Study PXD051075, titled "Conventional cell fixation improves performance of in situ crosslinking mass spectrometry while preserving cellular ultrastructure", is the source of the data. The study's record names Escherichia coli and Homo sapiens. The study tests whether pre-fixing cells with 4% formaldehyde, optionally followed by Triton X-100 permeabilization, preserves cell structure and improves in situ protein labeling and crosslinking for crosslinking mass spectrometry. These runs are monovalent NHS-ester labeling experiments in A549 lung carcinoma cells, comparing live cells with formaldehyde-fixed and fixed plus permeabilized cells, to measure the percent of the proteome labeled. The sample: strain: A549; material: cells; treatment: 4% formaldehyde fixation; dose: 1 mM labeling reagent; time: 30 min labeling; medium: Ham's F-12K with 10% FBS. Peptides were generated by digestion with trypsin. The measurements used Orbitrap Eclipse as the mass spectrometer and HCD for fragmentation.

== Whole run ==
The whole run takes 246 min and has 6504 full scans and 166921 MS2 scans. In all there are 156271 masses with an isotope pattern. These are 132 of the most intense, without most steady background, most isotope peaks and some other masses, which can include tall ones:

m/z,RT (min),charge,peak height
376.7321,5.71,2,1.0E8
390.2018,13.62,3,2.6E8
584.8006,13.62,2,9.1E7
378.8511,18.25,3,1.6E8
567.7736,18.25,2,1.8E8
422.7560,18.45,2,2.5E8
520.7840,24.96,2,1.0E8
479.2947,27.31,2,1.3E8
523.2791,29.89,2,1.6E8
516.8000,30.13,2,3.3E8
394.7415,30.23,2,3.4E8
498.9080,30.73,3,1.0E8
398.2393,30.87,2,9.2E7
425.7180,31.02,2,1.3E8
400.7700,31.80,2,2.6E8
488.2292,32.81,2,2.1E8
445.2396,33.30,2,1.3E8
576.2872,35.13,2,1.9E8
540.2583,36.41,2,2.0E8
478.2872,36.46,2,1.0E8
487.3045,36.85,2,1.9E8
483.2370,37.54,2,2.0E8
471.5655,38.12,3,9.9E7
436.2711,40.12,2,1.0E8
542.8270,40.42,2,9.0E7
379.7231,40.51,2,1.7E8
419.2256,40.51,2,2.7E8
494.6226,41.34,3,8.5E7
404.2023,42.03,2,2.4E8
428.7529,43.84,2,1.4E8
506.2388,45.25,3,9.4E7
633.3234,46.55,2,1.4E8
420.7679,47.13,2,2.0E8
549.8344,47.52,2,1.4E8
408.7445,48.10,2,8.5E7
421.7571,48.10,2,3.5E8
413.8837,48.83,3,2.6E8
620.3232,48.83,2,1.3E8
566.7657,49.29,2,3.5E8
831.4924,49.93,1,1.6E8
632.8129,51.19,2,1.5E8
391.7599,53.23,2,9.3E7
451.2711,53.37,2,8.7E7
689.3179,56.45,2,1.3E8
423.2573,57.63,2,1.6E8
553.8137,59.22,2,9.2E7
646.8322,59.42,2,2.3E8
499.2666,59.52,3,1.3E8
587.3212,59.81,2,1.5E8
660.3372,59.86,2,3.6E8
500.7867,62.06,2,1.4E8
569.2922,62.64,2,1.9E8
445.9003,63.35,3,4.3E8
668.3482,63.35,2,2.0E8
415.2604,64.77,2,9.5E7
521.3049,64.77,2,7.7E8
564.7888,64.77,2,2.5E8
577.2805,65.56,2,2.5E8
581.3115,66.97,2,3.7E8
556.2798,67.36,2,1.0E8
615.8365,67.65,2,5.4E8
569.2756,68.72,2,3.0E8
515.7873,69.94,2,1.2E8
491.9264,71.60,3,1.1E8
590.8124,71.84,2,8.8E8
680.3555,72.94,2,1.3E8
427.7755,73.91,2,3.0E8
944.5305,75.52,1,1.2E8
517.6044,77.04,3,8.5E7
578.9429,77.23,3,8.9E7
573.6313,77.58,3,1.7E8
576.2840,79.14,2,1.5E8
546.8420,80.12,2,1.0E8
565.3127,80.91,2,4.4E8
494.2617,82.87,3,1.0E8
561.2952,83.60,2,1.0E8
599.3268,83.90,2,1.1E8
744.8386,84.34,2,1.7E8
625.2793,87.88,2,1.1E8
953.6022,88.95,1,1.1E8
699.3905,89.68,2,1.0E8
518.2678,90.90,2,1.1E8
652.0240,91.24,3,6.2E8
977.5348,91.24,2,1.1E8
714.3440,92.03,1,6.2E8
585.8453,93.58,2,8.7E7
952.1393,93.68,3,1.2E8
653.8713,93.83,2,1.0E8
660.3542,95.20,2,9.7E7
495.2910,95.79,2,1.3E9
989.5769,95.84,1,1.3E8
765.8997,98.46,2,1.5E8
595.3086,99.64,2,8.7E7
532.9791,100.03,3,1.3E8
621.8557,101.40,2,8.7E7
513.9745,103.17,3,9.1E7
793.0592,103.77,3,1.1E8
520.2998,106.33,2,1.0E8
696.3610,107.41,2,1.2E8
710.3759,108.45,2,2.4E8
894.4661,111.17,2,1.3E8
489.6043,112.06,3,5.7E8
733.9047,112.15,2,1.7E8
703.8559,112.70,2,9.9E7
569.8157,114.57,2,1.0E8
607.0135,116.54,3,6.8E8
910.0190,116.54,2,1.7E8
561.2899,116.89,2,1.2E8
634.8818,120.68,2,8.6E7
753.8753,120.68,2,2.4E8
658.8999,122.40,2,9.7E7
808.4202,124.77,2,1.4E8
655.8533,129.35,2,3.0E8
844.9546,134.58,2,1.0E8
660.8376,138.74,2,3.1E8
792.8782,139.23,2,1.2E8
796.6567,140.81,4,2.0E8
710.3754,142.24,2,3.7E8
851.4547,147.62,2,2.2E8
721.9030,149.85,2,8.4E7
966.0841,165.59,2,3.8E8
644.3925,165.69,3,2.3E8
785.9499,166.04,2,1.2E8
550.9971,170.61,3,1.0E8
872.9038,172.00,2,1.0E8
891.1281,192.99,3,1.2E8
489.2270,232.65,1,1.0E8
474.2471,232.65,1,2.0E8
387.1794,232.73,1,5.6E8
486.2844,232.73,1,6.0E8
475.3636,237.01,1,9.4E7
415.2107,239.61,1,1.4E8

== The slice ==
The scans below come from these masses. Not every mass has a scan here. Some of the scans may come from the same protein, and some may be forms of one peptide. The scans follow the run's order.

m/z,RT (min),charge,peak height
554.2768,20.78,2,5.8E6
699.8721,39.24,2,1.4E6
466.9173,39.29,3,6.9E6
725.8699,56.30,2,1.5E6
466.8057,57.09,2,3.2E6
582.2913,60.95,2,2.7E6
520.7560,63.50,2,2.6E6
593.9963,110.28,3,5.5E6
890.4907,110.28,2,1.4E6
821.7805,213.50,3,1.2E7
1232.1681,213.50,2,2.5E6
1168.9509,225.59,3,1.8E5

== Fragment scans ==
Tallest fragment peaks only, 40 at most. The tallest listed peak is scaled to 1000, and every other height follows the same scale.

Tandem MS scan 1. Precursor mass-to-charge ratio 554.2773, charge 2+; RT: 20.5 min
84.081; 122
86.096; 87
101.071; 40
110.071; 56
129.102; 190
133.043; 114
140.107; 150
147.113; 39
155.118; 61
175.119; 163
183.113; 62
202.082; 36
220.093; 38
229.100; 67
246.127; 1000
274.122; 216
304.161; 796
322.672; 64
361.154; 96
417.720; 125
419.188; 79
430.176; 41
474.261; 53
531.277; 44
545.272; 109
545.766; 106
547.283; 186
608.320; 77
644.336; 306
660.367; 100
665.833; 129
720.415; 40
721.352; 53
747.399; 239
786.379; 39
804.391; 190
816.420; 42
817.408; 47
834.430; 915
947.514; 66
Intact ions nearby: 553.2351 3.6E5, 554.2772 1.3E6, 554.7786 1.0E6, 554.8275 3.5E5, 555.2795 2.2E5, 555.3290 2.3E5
Hits:
1. C(cam)LSSLKDER - firm, 99%
Ions assigned:
84.081; 122 K-NH3 immonium
86.096; 87 L/I immonium
101.071; 40 n/a
110.071; 56 n/a
129.102; 190 n/a
133.043; 114 a1
140.107; 150 n/a
147.113; 39 n/a
155.118; 61 n/a
175.119; 163 y1
183.113; 62 n/a
202.082; 36 n/a
220.093; 38 n/a
229.100; 67 n/a
246.127; 1000 a2
274.122; 216 b2
304.161; 796 y2
322.672; 64 n/a
361.154; 96 b3
417.720; 125 y7(2+)
419.188; 79 y3
430.176; 41 b4-H2O
474.261; 53 y8(2+)
531.277; 44 n/a
545.272; 109 p-H2O(2+)
545.766; 106 p-NH3(2+)
547.283; 186 y4
608.320; 77 n/a
644.336; 306 n/a
660.367; 100 y5
665.833; 129 n/a
720.415; 40 n/a
721.352; 53 n/a
747.399; 239 y6
786.379; 39 b7-H2O
804.391; 190 b7
816.420; 42 y7-H2O
817.408; 47 y7-NH3
834.430; 915 y7
947.514; 66 y8

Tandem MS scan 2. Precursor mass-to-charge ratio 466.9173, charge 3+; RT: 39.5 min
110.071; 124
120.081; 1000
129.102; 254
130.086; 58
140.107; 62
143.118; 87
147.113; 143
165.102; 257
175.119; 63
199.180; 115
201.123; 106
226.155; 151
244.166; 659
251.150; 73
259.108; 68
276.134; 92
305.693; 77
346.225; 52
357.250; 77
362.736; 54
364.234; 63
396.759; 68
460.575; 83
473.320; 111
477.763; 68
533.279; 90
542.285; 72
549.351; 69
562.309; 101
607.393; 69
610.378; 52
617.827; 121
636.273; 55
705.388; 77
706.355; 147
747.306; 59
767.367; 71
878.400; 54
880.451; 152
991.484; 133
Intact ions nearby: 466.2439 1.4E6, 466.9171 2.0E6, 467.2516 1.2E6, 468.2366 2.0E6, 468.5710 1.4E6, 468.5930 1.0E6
Hits:
1. FQDTDGKHLLPK - firm, 99%
Ions assigned:
110.071; 124 H immonium
120.081; 1000 F immonium
129.102; 254 y1-H2O
130.086; 58 y1-NH3
140.107; 62 n/a
143.118; 87 n/a
147.113; 143 y1
165.102; 257 n/a
175.119; 63 n/a
199.180; 115 n/a
201.123; 106 n/a
226.155; 151 y2-H2O
244.166; 659 y2
251.150; 73 internal HL
259.108; 68 b2-NH3
276.134; 92 b2
305.693; 77 n/a
346.225; 52 n/a
357.250; 77 y3
362.736; 54 n/a
364.234; 63 internal HLL
396.759; 68 y7(2+)
460.575; 83 n/a
473.320; 111 n/a
477.763; 68 n/a
533.279; 90 n/a
542.285; 72 n/a
549.351; 69 n/a
562.309; 101 y10(2+)
607.393; 69 y5
610.378; 52 n/a
617.827; 121 n/a
636.273; 55 n/a
705.388; 77 n/a
706.355; 147 n/a
747.306; 59 n/a
767.367; 71 n/a
878.400; 54 n/a
880.451; 152 n/a
991.484; 133 n/a

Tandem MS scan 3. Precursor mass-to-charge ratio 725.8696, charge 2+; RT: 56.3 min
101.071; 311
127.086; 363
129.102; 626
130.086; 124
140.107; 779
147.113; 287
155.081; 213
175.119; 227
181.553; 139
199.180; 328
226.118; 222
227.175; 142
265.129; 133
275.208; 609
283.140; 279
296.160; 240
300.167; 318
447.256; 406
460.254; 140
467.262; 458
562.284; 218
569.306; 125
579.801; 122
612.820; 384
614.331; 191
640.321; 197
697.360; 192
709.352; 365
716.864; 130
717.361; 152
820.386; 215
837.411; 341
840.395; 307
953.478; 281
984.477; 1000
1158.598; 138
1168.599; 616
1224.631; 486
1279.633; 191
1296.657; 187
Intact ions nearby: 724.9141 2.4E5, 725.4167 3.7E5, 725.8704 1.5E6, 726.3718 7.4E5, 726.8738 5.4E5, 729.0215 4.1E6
Hits:
1. GPQK(prop)FQFDGDKK - good, 90%
Ions assigned:
101.071; 311 Q immonium
127.086; 363 a2
129.102; 626 y1-H2O
130.086; 124 y1-NH3
140.107; 779 n/a
147.113; 287 y1
155.081; 213 b2
175.119; 227 n/a
181.553; 139 n/a
199.180; 328 n/a
226.118; 222 internal PQ
227.175; 142 n/a
265.129; 133 b3-H2O
275.208; 609 y2
283.140; 279 b3
296.160; 240 n/a
300.167; 318 n/a
447.256; 406 y4
460.254; 140 internal QK(prop)F
467.262; 458 b4
562.284; 218 y5
569.306; 125 n/a
579.801; 122 n/a
612.820; 384 n/a
614.331; 191 b5
640.321; 197 y10-NH3(2+)
697.360; 192 y11(2+)
709.352; 365 y6
716.864; 130 p-H2O(2+)
717.361; 152 p-NH3(2+)
820.386; 215 y7-NH3
837.411; 341 y7
840.395; 307 n/a
953.478; 281 n/a
984.477; 1000 y8
1158.598; 138 n/a
1168.599; 616 y9
1224.631; 486 n/a
1279.633; 191 y10-NH3
1296.657; 187 y10

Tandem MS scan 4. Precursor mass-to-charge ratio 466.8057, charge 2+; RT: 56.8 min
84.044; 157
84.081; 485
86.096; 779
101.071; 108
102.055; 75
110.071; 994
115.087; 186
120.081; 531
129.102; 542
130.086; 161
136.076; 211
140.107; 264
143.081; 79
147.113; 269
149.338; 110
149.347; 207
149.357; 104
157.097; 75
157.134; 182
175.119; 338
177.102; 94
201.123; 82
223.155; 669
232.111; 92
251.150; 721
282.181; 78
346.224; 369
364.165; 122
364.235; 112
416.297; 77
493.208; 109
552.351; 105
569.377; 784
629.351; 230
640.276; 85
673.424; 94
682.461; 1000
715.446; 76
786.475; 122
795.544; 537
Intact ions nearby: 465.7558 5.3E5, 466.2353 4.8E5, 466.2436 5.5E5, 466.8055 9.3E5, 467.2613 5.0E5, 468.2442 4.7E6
Hits:
1. HLLPK(prop)IR - fair, 75%
Ions assigned:
84.044; 157 n/a
84.081; 485 n/a
86.096; 779 L/I immonium
101.071; 108 n/a
102.055; 75 n/a
110.071; 994 H immonium
115.087; 186 n/a
120.081; 531 n/a
129.102; 542 n/a
130.086; 161 n/a
136.076; 211 n/a
140.107; 264 n/a
143.081; 79 n/a
147.113; 269 n/a
149.338; 110 n/a
149.347; 207 n/a
149.357; 104 n/a
157.097; 75 n/a
157.134; 182 n/a
175.119; 338 y1
177.102; 94 n/a
201.123; 82 n/a
223.155; 669 a2
232.111; 92 n/a
251.150; 721 b2
282.181; 78 internal PK(prop)
346.224; 369 b3-H2O
364.165; 122 n/a
364.235; 112 b3
416.297; 77 n/a
493.208; 109 n/a
552.351; 105 y4-NH3
569.377; 784 y4
629.351; 230 n/a
640.276; 85 n/a
673.424; 94 n/a
682.461; 1000 y5
715.446; 76 n/a
786.475; 122 n/a
795.544; 537 y6

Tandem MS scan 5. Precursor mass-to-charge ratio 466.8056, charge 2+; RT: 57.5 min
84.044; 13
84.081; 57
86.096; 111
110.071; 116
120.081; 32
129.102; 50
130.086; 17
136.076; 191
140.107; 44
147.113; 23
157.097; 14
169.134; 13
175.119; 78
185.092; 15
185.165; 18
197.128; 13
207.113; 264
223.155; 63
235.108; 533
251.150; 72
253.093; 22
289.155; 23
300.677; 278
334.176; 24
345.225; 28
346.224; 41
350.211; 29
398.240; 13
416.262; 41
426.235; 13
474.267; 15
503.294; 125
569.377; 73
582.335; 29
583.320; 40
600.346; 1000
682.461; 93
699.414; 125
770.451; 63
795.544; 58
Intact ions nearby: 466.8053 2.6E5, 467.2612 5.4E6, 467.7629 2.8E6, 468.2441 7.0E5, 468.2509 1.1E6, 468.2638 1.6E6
Hits:
1. HLLPK(prop)IR - fair, 70%
Ions assigned:
84.044; 13 n/a
84.081; 57 n/a
86.096; 111 L/I immonium
110.071; 116 H immonium
120.081; 32 n/a
129.102; 50 n/a
130.086; 17 n/a
136.076; 191 n/a
140.107; 44 n/a
147.113; 23 n/a
157.097; 14 n/a
169.134; 13 n/a
175.119; 78 y1
185.092; 15 n/a
185.165; 18 n/a
197.128; 13 n/a
207.113; 264 n/a
223.155; 63 a2
235.108; 533 n/a
251.150; 72 b2
253.093; 22 n/a
289.155; 23 n/a
300.677; 278 n/a
334.176; 24 n/a
345.225; 28 n/a
346.224; 41 b3-H2O
350.211; 29 n/a
398.240; 13 n/a
416.262; 41 n/a
426.235; 13 n/a
474.267; 15 n/a
503.294; 125 n/a
569.377; 73 y4
582.335; 29 n/a
583.320; 40 n/a
600.346; 1000 n/a
682.461; 93 y5
699.414; 125 n/a
770.451; 63 n/a
795.544; 58 y6

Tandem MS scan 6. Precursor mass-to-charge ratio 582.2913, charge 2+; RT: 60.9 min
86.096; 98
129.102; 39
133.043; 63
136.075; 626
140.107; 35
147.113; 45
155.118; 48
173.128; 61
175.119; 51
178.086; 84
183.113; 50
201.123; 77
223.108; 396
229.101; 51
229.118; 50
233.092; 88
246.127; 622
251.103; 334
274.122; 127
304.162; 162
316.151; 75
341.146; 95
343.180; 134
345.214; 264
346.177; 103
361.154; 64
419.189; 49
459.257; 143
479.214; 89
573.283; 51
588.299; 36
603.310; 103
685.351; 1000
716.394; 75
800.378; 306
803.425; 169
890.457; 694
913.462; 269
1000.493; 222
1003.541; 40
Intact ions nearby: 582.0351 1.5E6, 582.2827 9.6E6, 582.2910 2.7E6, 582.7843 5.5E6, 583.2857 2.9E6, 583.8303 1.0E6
Relative to scan 1, this peptide measures about 56.03 Da heavier. The peaks in common include scan 1's b2, b3, y1, y2 and y3. Moved by the same mass: scan 1's y4 to 603.310, y5 to 716.394, y6 to 803.425, y7 to 890.457, y8 to 1003.541.
Hits:
1. C(cam)LSSLK(prop)DER - good, 90%
Ions assigned:
86.096; 98 L/I immonium
129.102; 39 n/a
133.043; 63 a1
136.075; 626 n/a
140.107; 35 n/a
147.113; 45 n/a
155.118; 48 n/a
173.128; 61 n/a
175.119; 51 y1
178.086; 84 n/a
183.113; 50 n/a
201.123; 77 n/a
223.108; 396 n/a
229.101; 51 n/a
229.118; 50 n/a
233.092; 88 n/a
246.127; 622 a2
251.103; 334 n/a
274.122; 127 b2
304.162; 162 y2
316.151; 75 n/a
341.146; 95 n/a
343.180; 134 n/a
345.214; 264 n/a
346.177; 103 n/a
361.154; 64 b3
419.189; 49 y3
459.257; 143 n/a
479.214; 89 n/a
573.283; 51 p-H2O(2+)
588.299; 36 n/a
603.310; 103 y4
685.351; 1000 n/a
716.394; 75 y5
800.378; 306 n/a
803.425; 169 y6
890.457; 694 y7
913.462; 269 n/a
1000.493; 222 n/a
1003.541; 40 y8

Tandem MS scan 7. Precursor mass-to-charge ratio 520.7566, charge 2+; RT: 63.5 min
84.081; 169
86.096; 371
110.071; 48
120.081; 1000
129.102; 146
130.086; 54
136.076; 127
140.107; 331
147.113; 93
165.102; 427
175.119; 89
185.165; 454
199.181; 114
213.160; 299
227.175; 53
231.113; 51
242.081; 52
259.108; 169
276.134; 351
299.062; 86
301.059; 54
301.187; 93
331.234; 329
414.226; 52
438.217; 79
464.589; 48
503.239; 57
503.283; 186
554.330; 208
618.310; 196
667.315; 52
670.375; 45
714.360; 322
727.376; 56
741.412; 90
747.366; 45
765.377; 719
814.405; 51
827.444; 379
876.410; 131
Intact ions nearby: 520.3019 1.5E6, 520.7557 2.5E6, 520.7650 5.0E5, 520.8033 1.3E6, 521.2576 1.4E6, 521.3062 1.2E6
Hits:
1. FQFDGDK(prop)K - good, 90%
Ions assigned:
84.081; 169 K-NH3 immonium
86.096; 371 n/a
110.071; 48 n/a
120.081; 1000 F immonium
129.102; 146 y1-H2O
130.086; 54 y1-NH3
136.076; 127 n/a
140.107; 331 n/a
147.113; 93 y1
165.102; 427 n/a
175.119; 89 n/a
185.165; 454 n/a
199.181; 114 n/a
213.160; 299 n/a
227.175; 53 n/a
231.113; 51 n/a
242.081; 52 n/a
259.108; 169 b2-NH3
276.134; 351 b2
299.062; 86 n/a
301.059; 54 n/a
301.187; 93 n/a
331.234; 329 y2
414.226; 52 n/a
438.217; 79 y7-H2O(2+)
464.589; 48 n/a
503.239; 57 n/a
503.283; 186 y4
554.330; 208 n/a
618.310; 196 y5
667.315; 52 n/a
670.375; 45 n/a
714.360; 322 n/a
727.376; 56 n/a
741.412; 90 n/a
747.366; 45 y6-H2O
765.377; 719 y6
814.405; 51 n/a
827.444; 379 n/a
876.410; 131 y7-NH3

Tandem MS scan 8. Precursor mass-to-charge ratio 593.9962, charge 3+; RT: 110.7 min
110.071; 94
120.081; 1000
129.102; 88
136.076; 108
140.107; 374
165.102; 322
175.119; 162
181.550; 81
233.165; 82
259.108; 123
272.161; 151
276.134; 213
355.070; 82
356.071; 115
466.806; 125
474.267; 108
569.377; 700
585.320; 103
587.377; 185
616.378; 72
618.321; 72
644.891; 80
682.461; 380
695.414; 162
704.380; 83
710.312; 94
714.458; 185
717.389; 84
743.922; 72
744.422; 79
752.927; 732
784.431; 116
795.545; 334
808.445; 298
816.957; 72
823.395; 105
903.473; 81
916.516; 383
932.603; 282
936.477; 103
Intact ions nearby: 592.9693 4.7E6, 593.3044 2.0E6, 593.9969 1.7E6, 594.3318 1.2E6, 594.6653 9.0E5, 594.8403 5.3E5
Relative to scan 2, the neutral mass is about 381.24 Da heavier. Shared peaks include that scan's b2. Shifted by that mass, divided by the ion's charge: that scan's y7(2+) to 587.377 (y9(2+) here), y10(2+) to 752.927 (y12(2+) here).
Hits:
1. FQDTDGK(prop)HLLPK(prop)IR - good, 85%
Ions assigned:
110.071; 94 H immonium
120.081; 1000 F immonium
129.102; 88 n/a
136.076; 108 n/a
140.107; 374 n/a
165.102; 322 n/a
175.119; 162 y1
181.550; 81 n/a
233.165; 82 n/a
259.108; 123 b2-NH3
272.161; 151 n/a
276.134; 213 b2
355.070; 82 n/a
356.071; 115 n/a
466.806; 125 y7(2+)
474.267; 108 n/a
569.377; 700 y4
585.320; 103 n/a
587.377; 185 y9(2+)
616.378; 72 n/a
618.321; 72 n/a
644.891; 80 y10(2+)
682.461; 380 y5
695.414; 162 y11(2+)
704.380; 83 n/a
710.312; 94 n/a
714.458; 185 n/a
717.389; 84 n/a
743.922; 72 y12-H2O(2+)
744.422; 79 y12-NH3(2+)
752.927; 732 y12(2+)
784.431; 116 n/a
795.545; 334 y6
808.445; 298 y13-NH3(2+)
816.957; 72 y13(2+)
823.395; 105 n/a
903.473; 81 n/a
916.516; 383 n/a
932.603; 282 y7
936.477; 103 n/a

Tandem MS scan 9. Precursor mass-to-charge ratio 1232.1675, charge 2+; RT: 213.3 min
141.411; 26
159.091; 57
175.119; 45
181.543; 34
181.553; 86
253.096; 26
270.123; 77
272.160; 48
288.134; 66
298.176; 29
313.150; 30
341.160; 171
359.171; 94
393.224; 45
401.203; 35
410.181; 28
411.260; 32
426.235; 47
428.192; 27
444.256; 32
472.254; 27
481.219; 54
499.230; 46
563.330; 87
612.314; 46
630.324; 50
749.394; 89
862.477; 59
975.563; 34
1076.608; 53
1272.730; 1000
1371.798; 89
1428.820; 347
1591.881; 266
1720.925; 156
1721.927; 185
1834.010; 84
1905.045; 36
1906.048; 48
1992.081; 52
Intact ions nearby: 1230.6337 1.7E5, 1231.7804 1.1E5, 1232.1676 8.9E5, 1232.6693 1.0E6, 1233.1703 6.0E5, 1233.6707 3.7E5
Hits:
1. WTAISALEYGVPVTLIGEAVFAR - firm, 99%
Ions assigned:
141.411; 26 n/a
159.091; 57 W immonium
175.119; 45 y1
181.543; 34 n/a
181.553; 86 n/a
253.096; 26 n/a
270.123; 77 b2-H2O
272.160; 48 internal AIS
288.134; 66 b2
298.176; 29 internal PVT
313.150; 30 n/a
341.160; 171 b3-H2O
359.171; 94 b3
393.224; 45 y3
401.203; 35 internal SALE
410.181; 28 n/a
411.260; 32 internal PVTL
426.235; 47 n/a
428.192; 27 n/a
444.256; 32 n/a
472.254; 27 b4
481.219; 54 n/a
499.230; 46 n/a
563.330; 87 y5
612.314; 46 b6-H2O
630.324; 50 b6
749.394; 89 y7
862.477; 59 y8
975.563; 34 y9
1076.608; 53 y10
1272.730; 1000 y12
1371.798; 89 y13
1428.820; 347 y14
1591.881; 266 y15
1720.925; 156 y16
1721.927; 185 y16 M+1
1834.010; 84 y17
1905.045; 36 y18
1906.048; 48 y18 M+1
1992.081; 52 y19

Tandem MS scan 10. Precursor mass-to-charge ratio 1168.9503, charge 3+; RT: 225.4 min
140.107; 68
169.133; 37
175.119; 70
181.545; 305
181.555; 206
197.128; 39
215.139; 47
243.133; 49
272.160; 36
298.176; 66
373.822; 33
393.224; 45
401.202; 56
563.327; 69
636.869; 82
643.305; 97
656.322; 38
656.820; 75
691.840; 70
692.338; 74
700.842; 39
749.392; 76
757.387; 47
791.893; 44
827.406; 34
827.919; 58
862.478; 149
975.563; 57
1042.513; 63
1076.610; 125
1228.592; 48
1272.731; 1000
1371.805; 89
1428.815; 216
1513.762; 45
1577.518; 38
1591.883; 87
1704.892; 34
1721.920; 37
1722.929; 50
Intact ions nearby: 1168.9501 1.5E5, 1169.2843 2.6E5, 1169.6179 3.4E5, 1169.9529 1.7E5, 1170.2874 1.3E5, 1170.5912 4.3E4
Relative to scan 9, this peptide measures about 1041.51 Da heavier. The peaks in common include that scan's y7, y8, y9, y10, y12, y13, y14 and y15. Shifted by that mass: that scan's b4 to 1513.762 (b14 here).
Hits:
1. DSAGQK(prop)GTGK(prop)WTAISALEYGVPVTLIGEAVFAR - fair, 80%
Ions assigned:
140.107; 68 n/a
169.133; 37 internal VP-CO
175.119; 70 y1
181.545; 305 n/a
181.555; 206 n/a
197.128; 39 internal VP
215.139; 47 internal TL
243.133; 49 internal LE
272.160; 36 internal AIS
298.176; 66 internal PVT
373.822; 33 n/a
393.224; 45 y3
401.202; 56 internal SALE
563.327; 69 y5
636.869; 82 y12(2+)
643.305; 97 b6
656.322; 38 b12-H2O(2+)
656.820; 75 n/a
691.840; 70 b13-H2O(2+)
692.338; 74 b13-H2O(2+) M+1
700.842; 39 b13(2+)
749.392; 76 y7
757.387; 47 b14(2+)
791.893; 44 b15-H2O(2+)
827.406; 34 n/a
827.919; 58 n/a
862.478; 149 y8
975.563; 57 y9
1042.513; 63 b10
1076.610; 125 y10
1228.592; 48 b11
1272.731; 1000 y12
1371.805; 89 y13
1428.815; 216 y14
1513.762; 45 b14
1577.518; 38 n/a
1591.883; 87 y15
1704.892; 34 n/a
1721.920; 37 n/a
1722.929; 50 n/a

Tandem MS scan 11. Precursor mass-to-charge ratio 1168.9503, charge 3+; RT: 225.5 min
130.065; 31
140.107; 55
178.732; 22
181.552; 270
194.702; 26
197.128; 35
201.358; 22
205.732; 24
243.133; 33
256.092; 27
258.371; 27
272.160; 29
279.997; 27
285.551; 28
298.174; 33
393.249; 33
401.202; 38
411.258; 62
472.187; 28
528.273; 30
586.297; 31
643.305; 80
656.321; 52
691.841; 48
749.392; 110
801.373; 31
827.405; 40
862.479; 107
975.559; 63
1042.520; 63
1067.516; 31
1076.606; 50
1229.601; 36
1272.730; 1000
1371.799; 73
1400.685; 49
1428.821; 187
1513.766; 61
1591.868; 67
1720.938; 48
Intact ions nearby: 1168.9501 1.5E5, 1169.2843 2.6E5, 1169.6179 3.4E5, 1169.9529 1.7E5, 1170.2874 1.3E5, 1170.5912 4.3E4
Hits:
1. DSAGQK(prop)GTGK(prop)WTAISALEYGVPVTLIGEAVFAR - speculative, 35%
Ions assigned:
130.065; 31 n/a
140.107; 55 n/a
178.732; 22 n/a
181.552; 270 n/a
194.702; 26 n/a
197.128; 35 internal VP
201.358; 22 n/a
205.732; 24 n/a
243.133; 33 internal LE
256.092; 27 b3-H2O
258.371; 27 n/a
272.160; 29 internal AIS
279.997; 27 n/a
285.551; 28 n/a
298.174; 33 internal PVT
393.249; 33 n/a
401.202; 38 internal SALE
411.258; 62 internal PVTL
472.187; 28 n/a
528.273; 30 n/a
586.297; 31 n/a
643.305; 80 b6
656.321; 52 b12-H2O(2+)
691.841; 48 b13-H2O(2+)
749.392; 110 y7
801.373; 31 b8
827.405; 40 b16-H2O(2+)
862.479; 107 y8
975.559; 63 y9
1042.520; 63 b10
1067.516; 31 b20(2+)
1076.606; 50 y10
1229.601; 36 n/a
1272.730; 1000 y12
1371.799; 73 y13
1400.685; 49 b13
1428.821; 187 y14
1513.766; 61 b14
1591.868; 67 y15
1720.938; 48 y16

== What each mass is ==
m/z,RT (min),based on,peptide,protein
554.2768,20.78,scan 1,C(cam)LSSLKDER,PGD
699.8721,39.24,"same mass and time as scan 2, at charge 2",FQDTDGKHLLPK,PGD
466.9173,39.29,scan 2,FQDTDGKHLLPK,PGD
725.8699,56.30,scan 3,GPQK(prop)FQFDGDKK,PGD
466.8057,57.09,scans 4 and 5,HLLPK(prop)IR (uncertain),"PGD, if the peptide is right"
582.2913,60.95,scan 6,C(cam)LSSLK(prop)DER,PGD
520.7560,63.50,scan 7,FQFDGDK(prop)K,PGD
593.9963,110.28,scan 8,FQDTDGK(prop)HLLPK(prop)IR,PGD
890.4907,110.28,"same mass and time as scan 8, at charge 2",FQDTDGK(prop)HLLPK(prop)IR,PGD
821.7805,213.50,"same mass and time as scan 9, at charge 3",WTAISALEYGVPVTLIGEAVFAR,PGD
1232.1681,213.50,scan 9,WTAISALEYGVPVTLIGEAVFAR,PGD
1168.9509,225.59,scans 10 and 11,DSAGQK(prop)GTGK(prop)WTAISALEYGVPVTLIGEAVFAR (uncertain),"PGD, if the peptide is right"

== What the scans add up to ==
- Scans 1, 2, 3, 6, 7, 8 and 9: 6 peptides of 6-phosphogluconate dehydrogenase, decarboxylating (PGD, P52209). These scans cover residues 242-255, 266-297 and 306-317 of its 483 residues. Scans 4, 5, 10 and 11 may belong here too.